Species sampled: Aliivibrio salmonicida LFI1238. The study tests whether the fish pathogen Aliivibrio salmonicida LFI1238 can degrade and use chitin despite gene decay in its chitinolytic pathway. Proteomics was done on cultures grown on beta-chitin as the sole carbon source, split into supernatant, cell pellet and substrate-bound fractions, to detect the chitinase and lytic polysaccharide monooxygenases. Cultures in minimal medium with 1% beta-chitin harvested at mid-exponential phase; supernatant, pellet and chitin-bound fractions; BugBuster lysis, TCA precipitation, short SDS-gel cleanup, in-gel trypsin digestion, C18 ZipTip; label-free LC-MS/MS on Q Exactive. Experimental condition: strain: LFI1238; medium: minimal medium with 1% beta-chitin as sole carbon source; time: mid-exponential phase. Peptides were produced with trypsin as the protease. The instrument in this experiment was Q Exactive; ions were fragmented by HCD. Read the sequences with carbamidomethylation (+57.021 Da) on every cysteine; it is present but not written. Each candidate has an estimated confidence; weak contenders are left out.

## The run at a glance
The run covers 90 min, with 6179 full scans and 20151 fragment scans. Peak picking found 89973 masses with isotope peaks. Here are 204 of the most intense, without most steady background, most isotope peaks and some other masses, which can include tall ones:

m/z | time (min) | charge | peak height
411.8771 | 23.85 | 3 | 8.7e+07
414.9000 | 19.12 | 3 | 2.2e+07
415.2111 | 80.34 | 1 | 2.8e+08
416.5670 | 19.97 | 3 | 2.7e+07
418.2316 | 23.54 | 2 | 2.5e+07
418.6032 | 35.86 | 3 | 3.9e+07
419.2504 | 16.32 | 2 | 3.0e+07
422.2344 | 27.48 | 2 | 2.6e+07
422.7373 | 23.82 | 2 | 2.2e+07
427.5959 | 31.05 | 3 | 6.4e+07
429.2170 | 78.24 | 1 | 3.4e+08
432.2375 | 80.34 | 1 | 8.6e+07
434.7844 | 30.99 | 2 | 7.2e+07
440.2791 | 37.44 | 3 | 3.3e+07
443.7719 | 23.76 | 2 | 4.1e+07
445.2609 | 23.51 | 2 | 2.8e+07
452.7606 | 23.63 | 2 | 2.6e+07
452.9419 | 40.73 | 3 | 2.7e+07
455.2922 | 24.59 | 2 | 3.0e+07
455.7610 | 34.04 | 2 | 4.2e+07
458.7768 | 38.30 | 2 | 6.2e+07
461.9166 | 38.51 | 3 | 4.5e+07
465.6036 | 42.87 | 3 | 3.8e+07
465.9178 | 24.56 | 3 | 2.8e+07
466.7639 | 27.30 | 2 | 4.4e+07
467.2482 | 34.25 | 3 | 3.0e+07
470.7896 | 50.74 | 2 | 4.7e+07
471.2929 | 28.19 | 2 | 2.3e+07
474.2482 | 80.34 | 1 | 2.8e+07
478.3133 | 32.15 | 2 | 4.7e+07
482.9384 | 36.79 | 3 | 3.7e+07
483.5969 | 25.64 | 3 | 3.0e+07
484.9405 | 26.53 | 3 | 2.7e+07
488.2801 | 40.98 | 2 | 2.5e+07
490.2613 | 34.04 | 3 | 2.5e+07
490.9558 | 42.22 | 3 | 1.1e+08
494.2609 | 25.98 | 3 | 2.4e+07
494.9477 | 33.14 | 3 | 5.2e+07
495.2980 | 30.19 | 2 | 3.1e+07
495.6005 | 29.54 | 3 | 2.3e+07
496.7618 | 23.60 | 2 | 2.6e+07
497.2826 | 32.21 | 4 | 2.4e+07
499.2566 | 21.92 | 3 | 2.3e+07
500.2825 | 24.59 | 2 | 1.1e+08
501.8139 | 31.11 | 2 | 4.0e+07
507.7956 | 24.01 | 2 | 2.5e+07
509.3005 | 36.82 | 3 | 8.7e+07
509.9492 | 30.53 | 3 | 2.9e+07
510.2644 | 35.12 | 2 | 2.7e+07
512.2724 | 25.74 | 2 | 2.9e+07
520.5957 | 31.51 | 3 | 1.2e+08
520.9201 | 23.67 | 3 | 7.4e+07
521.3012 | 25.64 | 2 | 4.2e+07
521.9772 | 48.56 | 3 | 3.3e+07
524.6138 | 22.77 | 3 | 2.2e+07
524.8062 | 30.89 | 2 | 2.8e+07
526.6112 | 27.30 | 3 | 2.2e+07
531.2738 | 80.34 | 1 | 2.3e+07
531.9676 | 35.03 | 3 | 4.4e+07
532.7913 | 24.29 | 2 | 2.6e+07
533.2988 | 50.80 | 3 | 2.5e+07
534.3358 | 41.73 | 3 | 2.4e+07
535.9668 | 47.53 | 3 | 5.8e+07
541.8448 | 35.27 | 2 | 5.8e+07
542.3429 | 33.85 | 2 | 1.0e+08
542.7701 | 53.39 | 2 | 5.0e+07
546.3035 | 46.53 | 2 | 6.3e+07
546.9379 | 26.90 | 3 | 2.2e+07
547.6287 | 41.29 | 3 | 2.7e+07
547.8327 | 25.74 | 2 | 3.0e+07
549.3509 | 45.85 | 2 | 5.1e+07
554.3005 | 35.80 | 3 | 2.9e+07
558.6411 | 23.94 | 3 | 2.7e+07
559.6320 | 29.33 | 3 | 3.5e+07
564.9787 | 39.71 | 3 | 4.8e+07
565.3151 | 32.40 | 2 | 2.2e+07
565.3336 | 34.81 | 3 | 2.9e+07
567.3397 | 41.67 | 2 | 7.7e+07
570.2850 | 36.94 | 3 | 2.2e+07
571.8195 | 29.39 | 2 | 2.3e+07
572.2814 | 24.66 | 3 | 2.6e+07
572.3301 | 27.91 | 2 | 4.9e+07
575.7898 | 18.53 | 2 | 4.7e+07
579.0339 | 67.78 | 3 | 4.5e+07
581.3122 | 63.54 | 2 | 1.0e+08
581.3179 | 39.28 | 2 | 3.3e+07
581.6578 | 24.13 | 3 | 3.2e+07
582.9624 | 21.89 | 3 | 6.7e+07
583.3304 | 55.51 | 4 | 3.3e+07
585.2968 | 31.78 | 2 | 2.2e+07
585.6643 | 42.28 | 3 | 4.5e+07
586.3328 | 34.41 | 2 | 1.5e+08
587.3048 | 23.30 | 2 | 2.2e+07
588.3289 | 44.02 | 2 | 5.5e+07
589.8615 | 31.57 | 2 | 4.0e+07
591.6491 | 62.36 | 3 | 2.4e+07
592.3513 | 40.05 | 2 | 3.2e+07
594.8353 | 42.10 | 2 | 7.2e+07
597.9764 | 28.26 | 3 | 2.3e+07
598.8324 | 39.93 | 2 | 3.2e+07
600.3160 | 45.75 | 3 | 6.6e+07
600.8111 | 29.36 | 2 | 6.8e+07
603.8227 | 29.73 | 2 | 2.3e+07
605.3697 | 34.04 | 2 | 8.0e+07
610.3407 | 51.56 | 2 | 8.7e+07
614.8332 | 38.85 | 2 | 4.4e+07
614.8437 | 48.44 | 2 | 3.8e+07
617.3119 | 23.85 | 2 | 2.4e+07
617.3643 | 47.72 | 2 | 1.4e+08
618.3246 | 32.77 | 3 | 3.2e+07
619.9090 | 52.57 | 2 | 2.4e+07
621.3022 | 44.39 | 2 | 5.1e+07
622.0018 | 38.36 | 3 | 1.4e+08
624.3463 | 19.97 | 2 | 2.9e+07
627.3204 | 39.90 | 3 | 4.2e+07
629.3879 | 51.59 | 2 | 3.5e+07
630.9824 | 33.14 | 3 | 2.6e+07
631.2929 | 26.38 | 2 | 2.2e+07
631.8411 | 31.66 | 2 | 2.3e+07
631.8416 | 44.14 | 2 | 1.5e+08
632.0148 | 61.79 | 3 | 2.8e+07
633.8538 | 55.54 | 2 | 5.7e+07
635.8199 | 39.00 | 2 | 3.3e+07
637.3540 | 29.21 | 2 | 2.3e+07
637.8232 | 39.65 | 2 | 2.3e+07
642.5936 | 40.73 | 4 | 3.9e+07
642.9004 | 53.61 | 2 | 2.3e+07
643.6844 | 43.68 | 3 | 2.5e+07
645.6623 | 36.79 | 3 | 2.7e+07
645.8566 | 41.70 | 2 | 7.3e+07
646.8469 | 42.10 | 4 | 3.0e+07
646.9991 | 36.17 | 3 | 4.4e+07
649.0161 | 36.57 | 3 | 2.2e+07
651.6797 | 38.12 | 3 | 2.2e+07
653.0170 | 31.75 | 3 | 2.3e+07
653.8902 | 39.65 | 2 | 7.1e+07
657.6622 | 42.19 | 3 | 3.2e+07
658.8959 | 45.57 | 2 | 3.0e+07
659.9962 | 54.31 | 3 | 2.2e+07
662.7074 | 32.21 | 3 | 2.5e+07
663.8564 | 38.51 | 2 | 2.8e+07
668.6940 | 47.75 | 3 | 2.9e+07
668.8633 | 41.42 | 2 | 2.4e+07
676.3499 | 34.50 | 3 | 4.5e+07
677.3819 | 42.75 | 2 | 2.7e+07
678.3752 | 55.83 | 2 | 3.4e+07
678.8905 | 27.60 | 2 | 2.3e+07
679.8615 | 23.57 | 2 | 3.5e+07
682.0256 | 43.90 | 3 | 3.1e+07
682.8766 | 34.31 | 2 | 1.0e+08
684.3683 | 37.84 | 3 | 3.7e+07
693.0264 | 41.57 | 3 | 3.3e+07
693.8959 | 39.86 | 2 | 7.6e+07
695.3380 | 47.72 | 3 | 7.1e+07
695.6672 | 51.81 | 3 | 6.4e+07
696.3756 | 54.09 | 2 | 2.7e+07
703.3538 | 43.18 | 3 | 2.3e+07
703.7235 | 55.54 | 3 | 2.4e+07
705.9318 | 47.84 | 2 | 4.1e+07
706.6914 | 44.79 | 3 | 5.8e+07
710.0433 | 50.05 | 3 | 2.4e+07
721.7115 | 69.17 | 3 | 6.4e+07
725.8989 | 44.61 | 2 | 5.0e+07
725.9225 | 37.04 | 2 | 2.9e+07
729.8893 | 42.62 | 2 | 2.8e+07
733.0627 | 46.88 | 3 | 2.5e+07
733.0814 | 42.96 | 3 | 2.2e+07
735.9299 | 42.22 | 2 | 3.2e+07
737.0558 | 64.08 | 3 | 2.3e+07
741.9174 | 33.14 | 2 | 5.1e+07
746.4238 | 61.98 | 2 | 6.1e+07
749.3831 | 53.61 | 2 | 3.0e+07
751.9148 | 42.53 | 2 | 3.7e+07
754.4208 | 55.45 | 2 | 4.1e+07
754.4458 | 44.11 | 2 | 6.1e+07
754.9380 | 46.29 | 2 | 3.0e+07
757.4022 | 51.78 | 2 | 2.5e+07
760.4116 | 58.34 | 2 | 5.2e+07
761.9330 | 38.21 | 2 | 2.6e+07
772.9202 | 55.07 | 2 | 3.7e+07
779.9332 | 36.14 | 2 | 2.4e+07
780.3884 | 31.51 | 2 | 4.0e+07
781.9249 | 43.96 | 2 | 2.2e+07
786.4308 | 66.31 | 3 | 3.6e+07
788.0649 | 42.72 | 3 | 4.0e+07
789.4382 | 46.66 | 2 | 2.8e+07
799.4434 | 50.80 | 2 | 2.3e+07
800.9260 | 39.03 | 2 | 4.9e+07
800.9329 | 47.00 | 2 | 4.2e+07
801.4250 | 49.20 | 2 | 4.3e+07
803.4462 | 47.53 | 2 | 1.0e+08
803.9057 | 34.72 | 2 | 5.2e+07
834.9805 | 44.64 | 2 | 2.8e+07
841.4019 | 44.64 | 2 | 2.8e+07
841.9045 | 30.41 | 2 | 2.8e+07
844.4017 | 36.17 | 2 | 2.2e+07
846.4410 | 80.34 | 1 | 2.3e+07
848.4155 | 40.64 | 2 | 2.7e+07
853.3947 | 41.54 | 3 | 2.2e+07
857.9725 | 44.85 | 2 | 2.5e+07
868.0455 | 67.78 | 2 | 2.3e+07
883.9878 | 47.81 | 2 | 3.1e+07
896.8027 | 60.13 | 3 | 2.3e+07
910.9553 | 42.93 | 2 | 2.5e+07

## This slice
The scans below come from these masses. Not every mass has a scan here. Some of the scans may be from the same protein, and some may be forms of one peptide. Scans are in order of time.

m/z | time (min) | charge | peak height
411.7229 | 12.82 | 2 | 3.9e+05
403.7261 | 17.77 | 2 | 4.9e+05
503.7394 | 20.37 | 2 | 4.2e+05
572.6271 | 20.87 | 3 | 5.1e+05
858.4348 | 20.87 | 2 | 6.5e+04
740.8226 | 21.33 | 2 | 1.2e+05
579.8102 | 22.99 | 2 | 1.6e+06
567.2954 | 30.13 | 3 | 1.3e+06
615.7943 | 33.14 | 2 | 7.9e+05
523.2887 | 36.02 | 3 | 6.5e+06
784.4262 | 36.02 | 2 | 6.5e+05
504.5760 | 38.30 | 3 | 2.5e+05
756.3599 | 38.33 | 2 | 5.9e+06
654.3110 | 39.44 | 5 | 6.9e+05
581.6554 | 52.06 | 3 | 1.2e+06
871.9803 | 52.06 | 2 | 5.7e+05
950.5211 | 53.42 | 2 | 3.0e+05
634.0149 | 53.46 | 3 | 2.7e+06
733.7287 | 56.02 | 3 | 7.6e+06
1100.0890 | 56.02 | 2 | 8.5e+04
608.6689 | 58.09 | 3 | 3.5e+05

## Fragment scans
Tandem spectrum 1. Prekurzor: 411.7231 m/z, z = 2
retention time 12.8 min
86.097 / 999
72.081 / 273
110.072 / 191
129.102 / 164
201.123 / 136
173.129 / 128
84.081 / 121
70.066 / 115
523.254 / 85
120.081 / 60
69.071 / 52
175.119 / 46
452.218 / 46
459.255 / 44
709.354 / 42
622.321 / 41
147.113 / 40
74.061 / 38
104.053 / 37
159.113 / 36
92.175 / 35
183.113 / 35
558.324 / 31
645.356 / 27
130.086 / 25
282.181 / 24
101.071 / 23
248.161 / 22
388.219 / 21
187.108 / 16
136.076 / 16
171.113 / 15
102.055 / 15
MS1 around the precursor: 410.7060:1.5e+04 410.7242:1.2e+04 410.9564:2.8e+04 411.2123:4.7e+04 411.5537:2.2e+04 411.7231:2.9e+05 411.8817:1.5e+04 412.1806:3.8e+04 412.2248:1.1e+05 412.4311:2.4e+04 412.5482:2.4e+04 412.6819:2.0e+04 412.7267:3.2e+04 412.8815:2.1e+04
Best hit: ISVAGM[+15.9949]TK - very strong, 99%
Protein: Aminotransferase (aspC, B6EMI6)
Ion assignments: 72.081 = Imm-V, 74.061 = Imm-T, 84.081 = Imm-K-NH3, 86.097 = Imm-L/I, 104.053 = Imm-M, 129.102 = y1-H2O+, 130.086 = y1-NH3+, 147.113 = y1+, 159.113 = internal SV-CO, 171.113 = internal VA, 173.129 = a2+, 183.113 = b2-H2O+, 187.108 = internal SV, 201.123 = b2+, 248.161 = y2+, 282.181 = b3-H2O+, 388.219 = y4-CH4SO+, 452.218 = y4+, 459.255 = y5-CH4SO+, 523.254 = y5+, 558.324 = y6-CH4SO+, 622.321 = y6+, 645.356 = y7-CH4SO+, 709.354 = y7+

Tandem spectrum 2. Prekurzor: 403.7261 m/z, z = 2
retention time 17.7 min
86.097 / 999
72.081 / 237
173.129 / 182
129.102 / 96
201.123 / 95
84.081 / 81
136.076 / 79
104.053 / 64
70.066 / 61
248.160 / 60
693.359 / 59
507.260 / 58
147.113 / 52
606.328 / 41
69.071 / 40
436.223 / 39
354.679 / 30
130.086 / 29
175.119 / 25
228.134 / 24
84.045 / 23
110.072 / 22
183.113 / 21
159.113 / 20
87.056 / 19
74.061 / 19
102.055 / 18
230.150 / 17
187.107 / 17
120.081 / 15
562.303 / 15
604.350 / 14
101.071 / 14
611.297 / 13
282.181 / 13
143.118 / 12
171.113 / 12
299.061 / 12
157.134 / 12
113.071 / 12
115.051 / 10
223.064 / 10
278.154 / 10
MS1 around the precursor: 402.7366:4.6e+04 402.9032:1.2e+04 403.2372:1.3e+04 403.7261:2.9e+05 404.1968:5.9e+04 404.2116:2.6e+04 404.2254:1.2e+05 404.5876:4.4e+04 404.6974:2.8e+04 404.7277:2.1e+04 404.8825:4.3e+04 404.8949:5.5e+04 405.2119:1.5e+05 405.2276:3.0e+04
Against scan 1, the neutral mass is about 15.99 Da lighter. Shared peaks include that scan's b2+, y1+ and y2+. Moved by the same mass: that scan's y4+ to 436.223, y5+ to 507.260, y6+ to 606.328, y7+ to 693.359.
Best hit: ISVAGMTK - very strong, 99%
Protein: Aminotransferase (aspC, B6EMI6)
Ion assignments: 72.081 = Imm-V, 74.061 = Imm-T, 84.081 = Imm-K-NH3, 86.097 = Imm-L/I, 104.053 = Imm-M, 129.102 = y1-H2O+, 130.086 = y1-NH3+, 143.118 = internal VA-CO, 147.113 = y1+, 159.113 = internal SV-CO, 171.113 = internal VA, 173.129 = a2+, 183.113 = b2-H2O+, 187.107 = internal SV, 201.123 = b2+, 228.134 = internal VAG, 230.150 = y2-H2O+, 248.160 = y2+, 282.181 = b3-H2O+, 436.223 = y4+, 507.260 = y5+, 606.328 = y6+, 693.359 = y7+

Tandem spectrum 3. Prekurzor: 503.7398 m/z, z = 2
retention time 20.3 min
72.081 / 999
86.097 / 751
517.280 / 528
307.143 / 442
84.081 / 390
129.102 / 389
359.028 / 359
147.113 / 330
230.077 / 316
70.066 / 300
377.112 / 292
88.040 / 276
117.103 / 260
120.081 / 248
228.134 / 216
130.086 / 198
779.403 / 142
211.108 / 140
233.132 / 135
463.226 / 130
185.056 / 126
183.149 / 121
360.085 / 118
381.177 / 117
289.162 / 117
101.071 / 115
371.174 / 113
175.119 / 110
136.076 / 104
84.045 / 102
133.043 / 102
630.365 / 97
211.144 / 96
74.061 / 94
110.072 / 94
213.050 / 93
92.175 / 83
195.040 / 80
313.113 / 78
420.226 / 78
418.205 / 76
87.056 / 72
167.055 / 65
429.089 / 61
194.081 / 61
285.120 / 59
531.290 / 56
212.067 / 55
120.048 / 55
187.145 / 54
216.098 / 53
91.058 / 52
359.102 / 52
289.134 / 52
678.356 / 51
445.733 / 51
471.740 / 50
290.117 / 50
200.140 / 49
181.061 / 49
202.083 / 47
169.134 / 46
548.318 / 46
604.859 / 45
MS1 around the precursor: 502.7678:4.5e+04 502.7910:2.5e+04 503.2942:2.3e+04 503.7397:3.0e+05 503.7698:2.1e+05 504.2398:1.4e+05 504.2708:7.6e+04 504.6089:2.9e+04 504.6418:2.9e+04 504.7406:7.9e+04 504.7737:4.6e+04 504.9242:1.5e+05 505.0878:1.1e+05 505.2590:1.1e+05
Best hit: DNM[+15.9949]LPLCK - very strong, 99%
Protein: Aminotransferase (aspC, B6EMI6)
Ion assignments: 70.066 = Imm-P, 84.081 = Imm-K-NH3, 86.097 = Imm-L/I, 87.056 = Imm-N, 88.040 = a1+, 129.102 = y1-H2O+, 130.086 = y1-NH3+, 133.043 = Imm-C(cam), 147.113 = y1+, 202.083 = a2+, 212.067 = b2-H2O+, 213.050 = b2-NH3+, 230.077 = b2+, 289.134 = y2-H2O+, 290.117 = y2-NH3+, 307.143 = y2+, 313.113 = b3-CH4SO+, 359.102 = b3-H2O+, 360.085 = b3-NH3+, 371.174 = internal PLC, 377.112 = b3+, 420.226 = y3+, 471.740 = precursor-CH4SO++, 517.280 = y4+, 630.365 = y5+
Another precursor seems to contribute: VQTFLENR [z=2] - 175.119 = y1+, 228.134 = b2+, 289.162 = y2+, 418.205 = y3+, 531.290 = y4+, 678.356 = y5+, 779.403 = y6+

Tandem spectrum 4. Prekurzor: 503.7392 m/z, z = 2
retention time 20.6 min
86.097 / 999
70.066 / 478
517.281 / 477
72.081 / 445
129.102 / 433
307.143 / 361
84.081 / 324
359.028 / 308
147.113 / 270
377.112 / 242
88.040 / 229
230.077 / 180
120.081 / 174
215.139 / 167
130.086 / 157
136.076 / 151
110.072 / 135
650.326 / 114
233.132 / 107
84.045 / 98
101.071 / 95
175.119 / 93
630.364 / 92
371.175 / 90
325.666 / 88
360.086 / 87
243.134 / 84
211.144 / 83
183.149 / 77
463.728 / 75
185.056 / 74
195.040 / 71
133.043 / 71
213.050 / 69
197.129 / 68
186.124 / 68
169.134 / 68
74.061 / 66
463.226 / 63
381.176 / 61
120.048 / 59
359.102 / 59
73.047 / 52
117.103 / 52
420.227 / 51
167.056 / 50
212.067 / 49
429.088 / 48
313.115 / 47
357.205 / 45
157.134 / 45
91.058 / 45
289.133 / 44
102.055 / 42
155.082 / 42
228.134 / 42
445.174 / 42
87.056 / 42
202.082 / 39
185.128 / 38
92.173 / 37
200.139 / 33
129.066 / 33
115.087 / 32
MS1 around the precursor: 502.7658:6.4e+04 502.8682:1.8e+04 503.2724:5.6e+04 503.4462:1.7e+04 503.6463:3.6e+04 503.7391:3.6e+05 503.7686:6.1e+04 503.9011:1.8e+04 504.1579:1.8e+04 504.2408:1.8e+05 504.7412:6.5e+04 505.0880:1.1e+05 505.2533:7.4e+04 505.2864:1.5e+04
Same precursor as scan 3 and at about the same time. Shared peaks include scan 3's b2+, b3+, y1+, y2+, y3+, y4+ and y5+.
Best hit: DNM[+15.9949]LPLCK - very strong, 99%
Protein: Aminotransferase (aspC, B6EMI6)
Ion assignments: 70.066 = Imm-P, 84.081 = Imm-K-NH3, 86.097 = Imm-L/I, 87.056 = Imm-N, 88.040 = a1+, 129.102 = y1-H2O+, 130.086 = y1-NH3+, 133.043 = Imm-C(cam), 147.113 = y1+, 183.149 = internal LP-CO, 202.082 = a2+, 211.144 = internal LP, 212.067 = b2-H2O+, 213.050 = b2-NH3+, 230.077 = b2+, 289.133 = y2-H2O+, 307.143 = y2+, 313.115 = b3-CH4SO+, 359.102 = b3-H2O+, 360.086 = b3-NH3+, 371.175 = internal PLC, 377.112 = b3+, 420.227 = y3+, 517.281 = y4+, 630.364 = y5+

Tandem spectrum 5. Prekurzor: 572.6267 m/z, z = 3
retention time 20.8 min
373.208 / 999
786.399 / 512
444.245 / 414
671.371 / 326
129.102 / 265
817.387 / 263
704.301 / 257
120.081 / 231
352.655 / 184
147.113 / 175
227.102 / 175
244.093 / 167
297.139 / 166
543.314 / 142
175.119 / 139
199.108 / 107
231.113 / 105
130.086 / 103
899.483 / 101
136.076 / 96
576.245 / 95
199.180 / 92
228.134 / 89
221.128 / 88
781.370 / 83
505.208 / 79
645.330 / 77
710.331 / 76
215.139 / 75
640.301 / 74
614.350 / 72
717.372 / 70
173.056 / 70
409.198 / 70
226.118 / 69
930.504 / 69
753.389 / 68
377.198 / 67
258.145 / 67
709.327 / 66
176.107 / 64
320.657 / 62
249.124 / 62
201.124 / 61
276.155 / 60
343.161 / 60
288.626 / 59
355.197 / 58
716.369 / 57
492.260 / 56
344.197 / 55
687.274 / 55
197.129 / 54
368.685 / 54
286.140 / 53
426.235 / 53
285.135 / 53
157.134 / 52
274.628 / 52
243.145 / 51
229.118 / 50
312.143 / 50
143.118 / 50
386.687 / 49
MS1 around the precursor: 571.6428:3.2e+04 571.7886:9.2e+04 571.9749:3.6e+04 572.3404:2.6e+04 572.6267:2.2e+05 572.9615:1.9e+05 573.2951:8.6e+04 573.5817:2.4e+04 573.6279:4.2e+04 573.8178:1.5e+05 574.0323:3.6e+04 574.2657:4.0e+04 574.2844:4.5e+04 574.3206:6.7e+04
Best hit: NKDM[+15.9949]AQLLDGAVAPEK - very strong, 99%
Protein: ATP synthase subunit delta (atpH, B6EHU0)
Ion assignments: 129.102 = y1-H2O+, 130.086 = y1-NH3+, 147.113 = y1+, 173.056 = internal DG, 199.108 = internal PE-CO, 201.124 = internal LD-CO, 226.118 = b2-NH3+, 227.102 = internal PE, 228.134 = internal GAV, 229.118 = internal LD, 243.145 = b2+, 244.093 = internal DGA, 258.145 = y2-H2O+, 276.155 = y2+, 286.140 = internal LDG, 288.626 = b5++, 343.161 = internal DGAV, 352.655 = b6++, 355.197 = y3-H2O+, 373.208 = y3+, 409.198 = b7++, 426.235 = y4-H2O+, 444.245 = y4+, 505.208 = b4+, 543.314 = y5+, 576.245 = b5+, 614.350 = y6+, 640.301 = b6-CH4SO+, 671.371 = y7+, 687.274 = b6-NH3+, 704.301 = b6+, 753.389 = b7-CH4SO+, 786.399 = y8+, 817.387 = b7+, 899.483 = y9+

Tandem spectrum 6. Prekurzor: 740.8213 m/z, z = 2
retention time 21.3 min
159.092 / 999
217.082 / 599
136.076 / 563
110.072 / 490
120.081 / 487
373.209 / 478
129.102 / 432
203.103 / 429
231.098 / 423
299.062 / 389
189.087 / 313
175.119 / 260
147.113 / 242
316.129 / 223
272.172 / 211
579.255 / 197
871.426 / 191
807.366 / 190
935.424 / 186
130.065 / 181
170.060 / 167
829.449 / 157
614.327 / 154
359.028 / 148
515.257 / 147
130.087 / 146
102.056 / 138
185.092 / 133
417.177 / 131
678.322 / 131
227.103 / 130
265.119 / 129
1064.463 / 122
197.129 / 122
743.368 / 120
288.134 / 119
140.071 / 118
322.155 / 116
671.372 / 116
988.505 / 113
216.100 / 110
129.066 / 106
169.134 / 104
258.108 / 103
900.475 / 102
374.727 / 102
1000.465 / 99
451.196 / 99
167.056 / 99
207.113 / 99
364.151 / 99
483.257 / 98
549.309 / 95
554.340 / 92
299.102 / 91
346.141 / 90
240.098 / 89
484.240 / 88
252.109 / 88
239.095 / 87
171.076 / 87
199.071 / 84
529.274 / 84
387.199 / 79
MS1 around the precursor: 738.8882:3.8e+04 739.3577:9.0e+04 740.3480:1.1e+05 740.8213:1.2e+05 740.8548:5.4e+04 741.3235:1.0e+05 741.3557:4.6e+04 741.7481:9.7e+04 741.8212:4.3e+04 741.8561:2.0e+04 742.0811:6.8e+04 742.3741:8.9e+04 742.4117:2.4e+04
Best hit: TEWEQEVQEM[+15.9949]R - very strong, 99%
Protein: Aminotransferase (aspC, B6EMI6)
Ion assignments: 102.056 = Imm-E, 159.092 = Imm-W, 175.119 = y1+, 203.103 = a2+, 231.098 = b2+, 322.155 = y2+, 387.199 = y3-CH4SO+, 417.177 = b3+, 451.196 = y3+, 515.257 = y4-CH4SO+, 579.255 = y4+, 614.327 = y5-CH4SO+, 678.322 = y5+, 743.368 = y6-CH4SO+, 807.366 = y6+, 871.426 = y7-CH4SO+, 935.424 = y7+, 1000.465 = y8-CH4SO+, 1064.463 = y8+

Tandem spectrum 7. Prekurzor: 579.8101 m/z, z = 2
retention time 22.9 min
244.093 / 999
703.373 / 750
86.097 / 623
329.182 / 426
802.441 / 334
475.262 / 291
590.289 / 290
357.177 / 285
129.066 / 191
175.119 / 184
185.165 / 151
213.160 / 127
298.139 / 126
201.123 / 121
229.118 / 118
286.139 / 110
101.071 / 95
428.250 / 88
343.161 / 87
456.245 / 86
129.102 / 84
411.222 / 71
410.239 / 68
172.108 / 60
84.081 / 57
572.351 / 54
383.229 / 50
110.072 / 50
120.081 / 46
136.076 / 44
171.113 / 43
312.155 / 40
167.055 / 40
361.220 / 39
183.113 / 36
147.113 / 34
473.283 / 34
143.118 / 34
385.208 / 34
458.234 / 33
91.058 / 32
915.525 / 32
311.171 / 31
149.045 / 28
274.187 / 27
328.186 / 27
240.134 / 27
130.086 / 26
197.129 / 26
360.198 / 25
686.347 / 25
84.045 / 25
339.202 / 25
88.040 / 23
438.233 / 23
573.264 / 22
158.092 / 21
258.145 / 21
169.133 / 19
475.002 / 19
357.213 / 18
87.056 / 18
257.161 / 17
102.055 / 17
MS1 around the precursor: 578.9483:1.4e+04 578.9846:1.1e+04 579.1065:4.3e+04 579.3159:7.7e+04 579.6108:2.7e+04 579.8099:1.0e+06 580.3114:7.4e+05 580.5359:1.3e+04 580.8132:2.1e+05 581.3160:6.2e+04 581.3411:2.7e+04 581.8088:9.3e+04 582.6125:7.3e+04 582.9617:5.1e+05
Best hit: AGDLVIDNSVR - very strong, 99%
Protein: ATP synthase subunit delta (atpH, B6EHU0)
Ion assignments: 86.097 = Imm-L/I, 87.056 = Imm-N, 88.040 = Imm-D, 101.071 = a2+, 129.066 = b2+, 158.092 = y1-NH3+, 175.119 = y1+, 185.165 = internal LV-CO, 201.123 = internal DL-CO, 213.160 = internal LV, 229.118 = internal DL, 244.093 = b3+, 257.161 = y2-NH3+, 274.187 = y2+, 286.139 = internal GDL, 328.186 = internal DLV, 329.182 = a4+, 343.161 = internal IDN, 357.177 = b4+, 361.220 = y3+, 385.208 = internal GDLV, 428.250 = a5+, 438.233 = b5-H2O+, 456.245 = b5+, 458.234 = y4-NH3+, 475.262 = y4+, 573.264 = y5-NH3+, 590.289 = y5+, 686.347 = y6-NH3+, 703.373 = y6+, 802.441 = y7+, 915.525 = y8+

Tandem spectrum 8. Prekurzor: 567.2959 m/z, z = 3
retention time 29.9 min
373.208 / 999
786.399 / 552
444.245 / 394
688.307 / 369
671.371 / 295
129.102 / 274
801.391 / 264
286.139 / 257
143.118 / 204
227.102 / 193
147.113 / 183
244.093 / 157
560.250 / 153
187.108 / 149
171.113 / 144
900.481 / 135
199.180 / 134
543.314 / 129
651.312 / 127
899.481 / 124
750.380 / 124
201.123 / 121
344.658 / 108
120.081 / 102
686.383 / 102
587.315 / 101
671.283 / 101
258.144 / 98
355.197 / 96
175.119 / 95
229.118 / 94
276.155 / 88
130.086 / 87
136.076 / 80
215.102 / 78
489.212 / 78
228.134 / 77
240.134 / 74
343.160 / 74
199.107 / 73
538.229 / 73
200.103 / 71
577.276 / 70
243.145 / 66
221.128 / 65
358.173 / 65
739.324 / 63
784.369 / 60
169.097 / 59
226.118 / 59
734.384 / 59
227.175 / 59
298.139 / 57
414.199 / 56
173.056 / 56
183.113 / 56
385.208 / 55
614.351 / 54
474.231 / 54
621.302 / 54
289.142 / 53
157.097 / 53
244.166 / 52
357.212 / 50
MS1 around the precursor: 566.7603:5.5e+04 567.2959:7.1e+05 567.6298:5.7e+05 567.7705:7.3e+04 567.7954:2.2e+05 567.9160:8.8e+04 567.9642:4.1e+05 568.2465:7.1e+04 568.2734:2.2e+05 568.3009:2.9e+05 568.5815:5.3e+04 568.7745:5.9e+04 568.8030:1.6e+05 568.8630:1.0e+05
Relative to scan 5, this peptide measures about 15.99 Da lighter. Shared peaks include scan 5's y2+, y3+, y4+, y5+, y6+, y7+, y8+ and y9+. Moved by the same mass, divided by the ion's charge: scan 5's b4+ to 489.212, b5+ to 560.250, b6+ to 688.307, b6++ to 344.658, b7+ to 801.391.
Best hit: NKDMAQLLDGAVAPEK - very strong, 99%
Protein: ATP synthase subunit delta (atpH, B6EHU0)
Ion assignments: 129.102 = y1-H2O+, 130.086 = y1-NH3+, 143.118 = internal AV-CO, 147.113 = y1+, 169.097 = internal AP, 171.113 = internal AV, 173.056 = internal DG, 187.108 = y3++, 199.107 = internal PE-CO, 199.180 = internal LL-CO, 200.103 = internal AQ, 201.123 = internal LD-CO, 226.118 = b2-NH3+, 227.102 = internal PE, 227.175 = internal LL, 228.134 = internal GAV, 229.118 = internal LD, 243.145 = b2+, 244.093 = internal DGA, 258.144 = y2-H2O+, 276.155 = y2+, 286.139 = internal LDG, 298.139 = internal APE, 343.160 = internal DGAV, 344.658 = b6++, 355.197 = y3-H2O+, 358.173 = b3+, 373.208 = y3+, 444.245 = y4+, 489.212 = b4+, 543.314 = y5+, 560.250 = b5+, 614.351 = y6+, 671.283 = b6-NH3+, 671.371 = y7+, 688.307 = b6+, 784.369 = b7-NH3+, 786.399 = y8+, 801.391 = b7+, 899.481 = y9+, 900.481 = y9+ isotope

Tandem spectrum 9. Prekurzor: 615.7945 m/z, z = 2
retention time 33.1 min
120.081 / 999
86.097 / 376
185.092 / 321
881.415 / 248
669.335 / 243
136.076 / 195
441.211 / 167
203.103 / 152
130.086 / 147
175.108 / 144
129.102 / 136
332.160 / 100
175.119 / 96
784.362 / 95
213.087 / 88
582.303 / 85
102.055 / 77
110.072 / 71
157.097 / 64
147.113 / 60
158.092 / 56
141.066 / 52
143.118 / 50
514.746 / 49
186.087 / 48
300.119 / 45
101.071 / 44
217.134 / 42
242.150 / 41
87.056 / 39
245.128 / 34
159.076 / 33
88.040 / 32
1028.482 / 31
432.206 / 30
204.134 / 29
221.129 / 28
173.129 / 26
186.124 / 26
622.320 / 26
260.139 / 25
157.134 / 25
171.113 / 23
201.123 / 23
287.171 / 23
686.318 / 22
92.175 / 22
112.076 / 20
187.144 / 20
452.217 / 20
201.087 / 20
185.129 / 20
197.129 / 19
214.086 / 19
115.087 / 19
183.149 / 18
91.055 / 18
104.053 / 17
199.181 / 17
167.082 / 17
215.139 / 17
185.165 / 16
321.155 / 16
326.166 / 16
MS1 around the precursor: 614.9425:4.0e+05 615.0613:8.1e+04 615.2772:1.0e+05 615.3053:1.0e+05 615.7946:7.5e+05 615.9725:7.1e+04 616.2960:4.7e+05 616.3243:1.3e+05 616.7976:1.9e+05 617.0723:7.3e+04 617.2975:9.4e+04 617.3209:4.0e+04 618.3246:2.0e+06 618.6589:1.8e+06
Best hit: TTFPDSPFYR - very strong, 99%
Protein: Zinc ribbon-containing protein (VSAL_I0991, B6EIN3)
Ion assignments: 88.040 = Imm-D, 120.081 = Imm-F, 136.076 = Imm-Y, 158.092 = y1-NH3+, 175.108 = a2+, 175.119 = y1+, 185.092 = b2-H2O+, 203.103 = b2+, 213.087 = internal PD, 217.134 = internal FP-CO, 245.128 = internal FP, 300.119 = internal PDS, 321.155 = y2-NH3+, 326.166 = y5-H2O++, 332.160 = b3-H2O+, 432.206 = y7-H2O++, 441.211 = y7++, 514.746 = y8++, 582.303 = y4+, 669.335 = y5+, 784.362 = y6+, 881.415 = y7+, 1028.482 = y8+

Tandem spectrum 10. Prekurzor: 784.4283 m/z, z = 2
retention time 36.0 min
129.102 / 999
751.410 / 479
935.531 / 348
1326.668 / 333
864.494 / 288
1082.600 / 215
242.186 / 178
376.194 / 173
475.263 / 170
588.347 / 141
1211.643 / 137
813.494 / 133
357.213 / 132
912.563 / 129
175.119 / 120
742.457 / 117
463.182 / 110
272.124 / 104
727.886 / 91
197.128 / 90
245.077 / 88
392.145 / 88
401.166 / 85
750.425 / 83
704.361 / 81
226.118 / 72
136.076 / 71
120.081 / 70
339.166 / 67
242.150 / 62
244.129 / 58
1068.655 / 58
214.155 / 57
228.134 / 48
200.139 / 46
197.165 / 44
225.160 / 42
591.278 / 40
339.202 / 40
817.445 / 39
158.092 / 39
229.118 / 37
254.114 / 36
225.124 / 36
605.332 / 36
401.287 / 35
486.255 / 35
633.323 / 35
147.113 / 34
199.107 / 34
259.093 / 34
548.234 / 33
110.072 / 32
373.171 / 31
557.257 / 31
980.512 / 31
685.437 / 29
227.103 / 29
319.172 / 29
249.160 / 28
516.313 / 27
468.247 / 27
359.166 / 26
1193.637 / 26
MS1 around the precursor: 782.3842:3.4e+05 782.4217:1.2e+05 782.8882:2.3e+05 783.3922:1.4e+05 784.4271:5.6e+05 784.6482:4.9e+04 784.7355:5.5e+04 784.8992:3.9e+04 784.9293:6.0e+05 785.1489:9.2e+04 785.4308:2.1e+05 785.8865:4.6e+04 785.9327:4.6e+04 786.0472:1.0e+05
Best hit: LKDEFAIYIVGSGR - very strong, 99%
Protein: Aminotransferase (aspC, B6EMI6)
Ion assignments: 120.081 = Imm-F, 136.076 = Imm-Y, 158.092 = y1-NH3+, 175.119 = y1+, 225.160 = b2-NH3+, 242.186 = b2+, 244.129 = internal KD, 245.077 = internal DE, 319.172 = y3+, 339.202 = b3-H2O+, 357.213 = b3+, 359.166 = y4-NH3+, 373.171 = internal KDE, 376.194 = y4+, 392.145 = internal DEF, 463.182 = internal DEFA, 468.247 = b4-H2O+, 475.263 = y5+, 486.255 = b4+, 588.347 = y6+, 605.332 = a5+, 633.323 = b5+, 704.361 = b6+, 727.886 = y13++, 751.410 = y7+, 817.445 = b7+, 864.494 = y8+, 935.531 = y9+, 980.512 = b8+, 1082.600 = y10+, 1193.637 = y11-H2O+, 1211.643 = y11+, 1326.668 = y12+

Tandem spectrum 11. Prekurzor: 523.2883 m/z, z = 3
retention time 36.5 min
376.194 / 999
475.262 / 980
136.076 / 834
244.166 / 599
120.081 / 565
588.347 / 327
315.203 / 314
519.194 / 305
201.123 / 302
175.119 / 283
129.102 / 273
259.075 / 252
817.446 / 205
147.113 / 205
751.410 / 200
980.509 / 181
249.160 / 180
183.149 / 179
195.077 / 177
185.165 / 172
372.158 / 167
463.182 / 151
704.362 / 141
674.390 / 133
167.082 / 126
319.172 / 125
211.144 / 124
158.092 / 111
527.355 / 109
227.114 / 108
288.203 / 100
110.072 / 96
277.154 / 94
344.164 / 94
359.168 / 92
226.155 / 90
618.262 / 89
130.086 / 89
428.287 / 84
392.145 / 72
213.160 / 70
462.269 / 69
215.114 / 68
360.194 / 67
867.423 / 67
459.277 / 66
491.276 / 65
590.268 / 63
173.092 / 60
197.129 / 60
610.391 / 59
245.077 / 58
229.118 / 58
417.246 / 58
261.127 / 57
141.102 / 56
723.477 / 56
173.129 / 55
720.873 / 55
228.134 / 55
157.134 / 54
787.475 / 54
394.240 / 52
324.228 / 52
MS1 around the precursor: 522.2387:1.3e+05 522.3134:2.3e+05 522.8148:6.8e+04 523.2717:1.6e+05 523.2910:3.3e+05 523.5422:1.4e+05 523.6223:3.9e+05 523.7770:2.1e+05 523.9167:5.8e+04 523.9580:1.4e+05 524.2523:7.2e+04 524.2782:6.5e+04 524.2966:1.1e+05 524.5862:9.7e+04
Same neutral mass as scan 10, at another charge and at about the same time. Recurring here: that scan's b7+, b8+, y1+, y3+, y4+, y5+, y6+ and y7+.
Best hit: LKDEFAIYIVGSGR - very strong, 99%
Protein: Aminotransferase (aspC, B6EMI6)
Ion assignments: 120.081 = Imm-F, 136.076 = Imm-Y, 158.092 = y1-NH3+, 175.119 = y1+, 185.165 = internal IV-CO, 213.160 = internal IV, 215.114 = y2-NH3+, 245.077 = internal DE, 249.160 = internal IY-CO, 277.154 = internal IY, 319.172 = y3+, 359.168 = y4-NH3+, 376.194 = y4+, 392.145 = internal DEF, 463.182 = internal DEFA, 475.262 = y5+, 588.347 = y6+, 704.362 = b6+, 751.410 = y7+, 817.446 = b7+, 980.509 = b8+

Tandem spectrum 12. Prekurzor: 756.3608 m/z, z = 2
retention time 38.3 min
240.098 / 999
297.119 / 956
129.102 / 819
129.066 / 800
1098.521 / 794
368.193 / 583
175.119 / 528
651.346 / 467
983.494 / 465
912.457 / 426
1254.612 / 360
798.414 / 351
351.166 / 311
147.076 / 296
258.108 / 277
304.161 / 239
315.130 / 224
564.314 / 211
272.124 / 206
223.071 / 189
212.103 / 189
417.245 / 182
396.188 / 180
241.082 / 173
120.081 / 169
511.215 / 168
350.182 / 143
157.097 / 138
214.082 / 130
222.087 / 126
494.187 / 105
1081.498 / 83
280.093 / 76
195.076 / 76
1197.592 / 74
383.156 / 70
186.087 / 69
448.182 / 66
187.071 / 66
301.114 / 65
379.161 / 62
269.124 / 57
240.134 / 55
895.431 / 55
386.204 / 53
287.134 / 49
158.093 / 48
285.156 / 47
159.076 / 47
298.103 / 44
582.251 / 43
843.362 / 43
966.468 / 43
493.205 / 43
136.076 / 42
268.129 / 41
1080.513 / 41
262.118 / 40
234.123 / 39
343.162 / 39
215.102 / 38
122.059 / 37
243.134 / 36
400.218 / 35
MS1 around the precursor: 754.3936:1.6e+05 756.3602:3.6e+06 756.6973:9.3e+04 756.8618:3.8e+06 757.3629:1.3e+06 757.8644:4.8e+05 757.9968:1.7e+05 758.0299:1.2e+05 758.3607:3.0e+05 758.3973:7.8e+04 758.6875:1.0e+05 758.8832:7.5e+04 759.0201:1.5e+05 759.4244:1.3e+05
Best hit: EQGVDANFSFIER - very strong, 99%
Protein: Aminotransferase (aspC, B6EMI6)
Ion assignments: 120.081 = Imm-F, 129.102 = internal GV-CO, 157.097 = internal GV, 158.093 = y1-NH3+, 159.076 = internal DA-CO, 175.119 = y1+, 186.087 = internal QG, 187.071 = internal DA, 215.102 = internal VD, 234.123 = internal NF-CO, 240.098 = b2-H2O+, 241.082 = b2-NH3+, 243.134 = internal IE, 258.108 = b2+, 262.118 = internal NF, 272.124 = internal GVD, 285.156 = internal QGV, 287.134 = a3+, 297.119 = b3-H2O+, 298.103 = b3-NH3+, 301.114 = internal DAN, 304.161 = y2+, 315.130 = b3+, 343.162 = internal GVDA, 396.188 = b4-H2O+, 400.218 = y3-NH3+, 417.245 = y3+, 448.182 = internal DANF, 511.215 = b5-H2O+, 564.314 = y4+, 582.251 = b6-H2O+, 651.346 = y5+, 798.414 = y6+, 843.362 = b8-H2O+, 895.431 = y7-NH3+, 912.457 = y7+, 966.468 = y8-NH3+, 983.494 = y8+, 1080.513 = y9-H2O+, 1081.498 = y9-NH3+, 1098.521 = y9+, 1197.592 = y10+, 1254.612 = y11+

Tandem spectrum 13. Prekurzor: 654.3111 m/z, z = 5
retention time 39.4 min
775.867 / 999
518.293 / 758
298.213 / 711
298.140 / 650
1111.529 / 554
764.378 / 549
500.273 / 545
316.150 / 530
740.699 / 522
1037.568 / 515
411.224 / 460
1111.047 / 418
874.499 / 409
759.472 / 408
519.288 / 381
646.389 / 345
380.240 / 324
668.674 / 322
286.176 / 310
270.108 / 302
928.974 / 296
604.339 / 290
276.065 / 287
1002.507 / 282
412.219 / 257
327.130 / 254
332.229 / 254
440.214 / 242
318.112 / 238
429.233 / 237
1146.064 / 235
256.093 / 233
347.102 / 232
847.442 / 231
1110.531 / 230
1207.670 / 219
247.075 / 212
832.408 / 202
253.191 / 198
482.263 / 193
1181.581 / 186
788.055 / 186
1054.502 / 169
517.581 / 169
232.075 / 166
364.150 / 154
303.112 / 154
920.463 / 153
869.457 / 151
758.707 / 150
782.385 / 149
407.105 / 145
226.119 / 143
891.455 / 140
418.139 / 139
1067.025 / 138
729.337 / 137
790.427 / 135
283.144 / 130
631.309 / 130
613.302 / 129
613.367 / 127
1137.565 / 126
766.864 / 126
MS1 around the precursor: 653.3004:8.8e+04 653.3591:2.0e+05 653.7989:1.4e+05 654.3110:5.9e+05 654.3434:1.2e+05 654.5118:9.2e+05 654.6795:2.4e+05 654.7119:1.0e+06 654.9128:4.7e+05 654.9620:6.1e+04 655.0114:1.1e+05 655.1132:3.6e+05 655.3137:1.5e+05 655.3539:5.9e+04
Best hit: unknown

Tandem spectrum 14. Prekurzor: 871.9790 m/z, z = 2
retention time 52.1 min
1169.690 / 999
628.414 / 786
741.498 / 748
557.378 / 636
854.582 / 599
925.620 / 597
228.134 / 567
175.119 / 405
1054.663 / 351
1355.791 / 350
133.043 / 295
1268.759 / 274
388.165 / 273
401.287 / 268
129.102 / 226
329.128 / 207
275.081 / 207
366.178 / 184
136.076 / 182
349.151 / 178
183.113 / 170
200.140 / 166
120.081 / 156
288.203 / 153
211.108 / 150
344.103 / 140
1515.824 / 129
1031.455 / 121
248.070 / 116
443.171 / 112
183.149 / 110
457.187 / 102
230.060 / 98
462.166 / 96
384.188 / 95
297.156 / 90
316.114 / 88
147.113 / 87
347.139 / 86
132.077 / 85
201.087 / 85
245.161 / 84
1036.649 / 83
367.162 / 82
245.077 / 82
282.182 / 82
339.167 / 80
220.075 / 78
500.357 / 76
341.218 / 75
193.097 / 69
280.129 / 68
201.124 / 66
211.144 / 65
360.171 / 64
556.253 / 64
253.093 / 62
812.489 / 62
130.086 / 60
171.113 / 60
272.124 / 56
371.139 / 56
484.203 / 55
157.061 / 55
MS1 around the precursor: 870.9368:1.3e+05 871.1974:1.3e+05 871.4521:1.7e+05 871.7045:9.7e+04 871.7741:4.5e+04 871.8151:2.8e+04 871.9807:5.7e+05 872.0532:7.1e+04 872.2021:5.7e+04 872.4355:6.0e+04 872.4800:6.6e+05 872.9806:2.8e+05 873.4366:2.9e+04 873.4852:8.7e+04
Best hit: LNCSVDEALLAGVIIR - very strong, 99%
Protein: ATP synthase subunit delta (atpH, B6EHU0)
Ion assignments: 133.043 = Imm-C(cam), 175.119 = y1+, 200.140 = a2+, 201.087 = internal EA, 211.108 = b2-NH3+, 220.075 = internal CS-CO, 228.134 = b2+, 230.060 = internal CS-H2O, 245.077 = internal DE, 248.070 = internal CS, 275.081 = internal NC, 288.203 = y2+, 316.114 = internal DEA, 329.128 = internal CSV-H2O, 341.218 = internal LAGV, 347.139 = internal CSV, 360.171 = a3+, 371.139 = b3-NH3+, 388.165 = b3+, 401.287 = y3+, 457.187 = b4-H2O+, 462.166 = internal CSVD, 500.357 = y4+, 556.253 = b5-H2O+, 557.378 = y5+, 628.414 = y6+, 741.498 = y7+, 854.582 = y8+, 925.620 = y9+, 1036.649 = y10-H2O+, 1054.663 = y10+, 1169.690 = y11+, 1268.759 = y12+, 1355.791 = y13+, 1515.824 = y14+

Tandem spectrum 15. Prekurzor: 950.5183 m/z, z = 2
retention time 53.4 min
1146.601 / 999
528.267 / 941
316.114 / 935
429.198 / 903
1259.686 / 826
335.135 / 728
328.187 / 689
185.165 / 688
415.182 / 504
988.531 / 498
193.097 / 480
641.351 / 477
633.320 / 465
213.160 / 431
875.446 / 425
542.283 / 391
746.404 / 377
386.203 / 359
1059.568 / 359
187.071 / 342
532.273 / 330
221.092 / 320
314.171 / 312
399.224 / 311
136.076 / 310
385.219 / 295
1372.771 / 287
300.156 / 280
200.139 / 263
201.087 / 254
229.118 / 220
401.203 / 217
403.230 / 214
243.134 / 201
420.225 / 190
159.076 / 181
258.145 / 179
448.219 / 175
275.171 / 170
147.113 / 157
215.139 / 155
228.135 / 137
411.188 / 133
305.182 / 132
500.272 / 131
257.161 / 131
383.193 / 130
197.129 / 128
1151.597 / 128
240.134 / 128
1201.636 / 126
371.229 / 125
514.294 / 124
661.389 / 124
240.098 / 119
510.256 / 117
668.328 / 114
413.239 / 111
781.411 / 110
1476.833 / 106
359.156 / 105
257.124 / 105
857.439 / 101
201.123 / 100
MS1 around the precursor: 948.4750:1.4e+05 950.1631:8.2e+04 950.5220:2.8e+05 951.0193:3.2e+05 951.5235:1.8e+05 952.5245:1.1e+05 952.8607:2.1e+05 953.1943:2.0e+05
Best hit: VIDAEIISAIELTEQQK - very strong, 99%
Protein: ATP synthase subunit delta (atpH, B6EHU0)
Ion assignments: 147.113 = y1+, 159.076 = internal SA, 185.165 = a2+, 187.071 = internal DA, 197.129 = internal LT-H2O, 201.087 = internal AE, 201.123 = internal IS, 213.160 = b2+, 215.139 = internal LT, 229.118 = internal ID, 243.134 = internal EI, 257.124 = internal QQ, 257.161 = y2-H2O+, 258.145 = y2-NH3+, 275.171 = y2+, 300.156 = internal IDA, 314.171 = internal AEI, 316.114 = internal DAE, 328.187 = b3+, 359.156 = internal TEQ, 371.229 = a4+, 385.219 = y3-H2O+, 386.203 = y3-NH3+, 399.224 = b4+, 401.203 = internal SAIE, 403.230 = y3+, 429.198 = internal IDAE, 500.272 = a5+, 510.256 = b5-H2O+, 528.267 = b5+, 532.273 = y4+, 633.320 = y5+, 641.351 = b6+, 746.404 = y6+, 857.439 = y7-H2O+, 875.446 = y7+, 988.531 = y8+, 1059.568 = y9+, 1146.601 = y10+, 1259.686 = y11+, 1372.771 = y12+
Another precursor seems to contribute: GYNIVSGSTENHLFLVDLIDKDITGK [z=3] - 221.092 = b2+, 305.182 = y3+, 335.135 = b3+, 448.219 = b4+, 661.389 = y6+, 1476.833 = y13+

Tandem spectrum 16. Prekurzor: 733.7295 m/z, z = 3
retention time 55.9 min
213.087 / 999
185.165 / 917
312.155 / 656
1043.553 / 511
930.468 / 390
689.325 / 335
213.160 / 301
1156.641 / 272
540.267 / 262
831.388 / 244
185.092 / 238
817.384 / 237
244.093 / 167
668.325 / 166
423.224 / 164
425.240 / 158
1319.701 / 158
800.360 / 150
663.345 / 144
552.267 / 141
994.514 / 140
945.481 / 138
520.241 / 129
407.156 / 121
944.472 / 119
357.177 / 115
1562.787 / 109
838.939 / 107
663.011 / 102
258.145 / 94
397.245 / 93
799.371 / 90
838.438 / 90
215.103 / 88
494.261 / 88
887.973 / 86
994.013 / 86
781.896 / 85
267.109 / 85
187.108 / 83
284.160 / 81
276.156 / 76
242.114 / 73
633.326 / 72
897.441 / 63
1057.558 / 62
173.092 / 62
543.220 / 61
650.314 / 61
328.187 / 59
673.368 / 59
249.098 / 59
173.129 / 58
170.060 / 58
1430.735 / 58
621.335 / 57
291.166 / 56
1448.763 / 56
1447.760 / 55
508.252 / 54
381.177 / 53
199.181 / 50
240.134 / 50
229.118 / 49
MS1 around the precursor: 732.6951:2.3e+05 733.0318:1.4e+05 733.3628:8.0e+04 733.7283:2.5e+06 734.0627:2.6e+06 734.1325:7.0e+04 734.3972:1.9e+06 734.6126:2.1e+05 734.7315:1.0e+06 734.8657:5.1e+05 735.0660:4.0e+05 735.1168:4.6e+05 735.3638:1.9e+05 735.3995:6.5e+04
Best hit: VLPDVLDQYILLQHEFEK - very strong, 99%
Protein: ATP synthase subunit delta (atpH, B6EHU0)
Ion assignments: 185.092 = internal PD-CO, 185.165 = a2+, 187.108 = internal DV-CO, 213.087 = internal PD, 213.160 = b2+, 215.103 = internal DV, 229.118 = internal LD, 244.093 = internal DQ, 249.098 = internal HE-H2O, 258.145 = y2-H2O+, 267.109 = internal HE, 276.156 = y2+, 312.155 = internal PDV, 328.187 = internal DVL, 357.177 = internal LDQ, 397.245 = a4+, 407.156 = internal DQY, 423.224 = y3+, 425.240 = b4+, 508.252 = internal LQHE, 520.241 = internal LDQY, 540.267 = internal PDVLD, 543.220 = internal HEFE, 552.267 = y4+, 663.011 = y16+++, 663.345 = y16+++ isotope, 668.325 = internal PDVLDQ, 689.325 = y5+, 781.896 = y12++, 799.371 = y6-H2O+, 800.360 = y6-NH3+, 817.384 = y6+, 838.438 = y13++, 838.939 = y13++ isotope, 887.973 = y14++, 930.468 = y7+, 945.481 = y15++, 994.013 = y16++, 994.514 = y16++ isotope, 1319.701 = y10+, 1430.735 = y11-NH3+, 1447.760 = y11+, 1448.763 = y11+ isotope, 1562.787 = y12+

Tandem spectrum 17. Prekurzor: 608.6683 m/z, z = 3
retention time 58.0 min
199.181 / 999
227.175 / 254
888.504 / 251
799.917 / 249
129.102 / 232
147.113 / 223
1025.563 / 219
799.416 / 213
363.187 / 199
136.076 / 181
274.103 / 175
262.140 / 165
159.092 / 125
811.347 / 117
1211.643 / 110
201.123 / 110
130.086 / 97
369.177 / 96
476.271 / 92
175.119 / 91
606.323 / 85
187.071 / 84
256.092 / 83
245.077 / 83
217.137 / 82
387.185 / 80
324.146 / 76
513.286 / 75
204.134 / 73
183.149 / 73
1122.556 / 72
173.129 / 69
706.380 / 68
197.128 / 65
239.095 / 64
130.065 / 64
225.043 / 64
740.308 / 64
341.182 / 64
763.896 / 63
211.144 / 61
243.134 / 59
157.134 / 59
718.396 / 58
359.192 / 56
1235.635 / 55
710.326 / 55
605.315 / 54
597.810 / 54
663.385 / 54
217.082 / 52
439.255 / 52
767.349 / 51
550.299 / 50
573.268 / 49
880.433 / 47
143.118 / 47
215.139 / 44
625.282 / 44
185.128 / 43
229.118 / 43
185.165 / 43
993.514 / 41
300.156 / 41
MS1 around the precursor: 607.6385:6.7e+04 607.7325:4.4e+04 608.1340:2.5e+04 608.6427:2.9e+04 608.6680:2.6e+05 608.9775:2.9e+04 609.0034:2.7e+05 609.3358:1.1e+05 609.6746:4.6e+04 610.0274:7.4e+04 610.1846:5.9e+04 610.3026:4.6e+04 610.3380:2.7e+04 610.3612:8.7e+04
Best hit: LIADSIWHGLLEITDK - very strong, 99%
Protein: Zinc ribbon-containing protein (VSAL_I0991, B6EIN3)
Ion assignments: 129.102 = y1-H2O+, 130.086 = y1-NH3+, 147.113 = y1+, 157.134 = internal IA-CO, 159.092 = Imm-W, 173.129 = internal SI-CO, 185.128 = internal IA, 187.071 = internal AD, 197.128 = internal IT-H2O, 199.181 = a2+, 201.123 = internal SI, 215.139 = internal IT, 217.082 = internal TD, 227.175 = b2+, 243.134 = internal LE, 256.092 = internal ADS-H2O, 262.140 = y2+, 274.103 = internal ADS, 300.156 = internal IAD, 324.146 = internal WH, 363.187 = y3+, 387.185 = internal IADS, 476.271 = y4+, 513.286 = y9++, 597.810 = y10-NH3++, 605.315 = y5+, 606.323 = y10++, 706.380 = y12++, 718.396 = y6+, 763.896 = y13++, 799.416 = y14++, 799.917 = y14++ isotope, 888.504 = y8+, 993.514 = b9+, 1025.563 = y9+, 1211.643 = y10+

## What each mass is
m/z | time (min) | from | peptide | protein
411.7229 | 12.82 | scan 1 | ISVAGM[+15.9949]TK | aspC
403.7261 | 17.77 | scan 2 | ISVAGMTK | aspC
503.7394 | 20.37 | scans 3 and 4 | DNM[+15.9949]LPLCK | aspC
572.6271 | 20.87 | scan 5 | NKDM[+15.9949]AQLLDGAVAPEK | atpH
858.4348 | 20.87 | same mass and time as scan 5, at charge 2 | NKDM[+15.9949]AQLLDGAVAPEK | atpH
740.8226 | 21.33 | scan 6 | TEWEQEVQEM[+15.9949]R | aspC
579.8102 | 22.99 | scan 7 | AGDLVIDNSVR | atpH
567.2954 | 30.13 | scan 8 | NKDMAQLLDGAVAPEK | atpH
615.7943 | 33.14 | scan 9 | TTFPDSPFYR | Zinc ribbon-containing protein (B6EIN3)
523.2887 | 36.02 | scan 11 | LKDEFAIYIVGSGR | aspC
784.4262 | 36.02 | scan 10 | LKDEFAIYIVGSGR | aspC
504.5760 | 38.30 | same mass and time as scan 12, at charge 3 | EQGVDANFSFIER | aspC
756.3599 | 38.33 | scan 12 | EQGVDANFSFIER | aspC
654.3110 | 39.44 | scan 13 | unlabelled | -
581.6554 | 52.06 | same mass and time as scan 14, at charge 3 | LNCSVDEALLAGVIIR | atpH
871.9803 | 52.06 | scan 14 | LNCSVDEALLAGVIIR | atpH
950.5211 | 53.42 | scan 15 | VIDAEIISAIELTEQQK | atpH
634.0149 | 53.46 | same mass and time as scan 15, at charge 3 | VIDAEIISAIELTEQQK | atpH
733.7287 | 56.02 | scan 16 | VLPDVLDQYILLQHEFEK | atpH
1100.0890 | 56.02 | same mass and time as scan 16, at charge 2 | VLPDVLDQYILLQHEFEK | atpH
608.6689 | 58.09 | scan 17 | LIADSIWHGLLEITDK | Zinc ribbon-containing protein (B6EIN3)

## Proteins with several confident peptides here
- Scans 1, 2, 3, 4, 6, 10, 11 and 12: 5 peptides of Aminotransferase (aspC, B6EMI6). These scans cover residues 308-318, 334-346 and 364-393 of its 399 residues.
- Scans 5, 7, 8, 14, 15 and 16: 5 peptides of ATP synthase subunit delta (atpH, B6EHU0). These scans cover residues 41-56, 88-122 and 139-165 of its 177 residues.
- Scans 9 and 17: 2 peptides of Zinc ribbon-containing protein (VSAL_I0991, B6EIN3). These scans cover residues 71-96 of its 160 residues.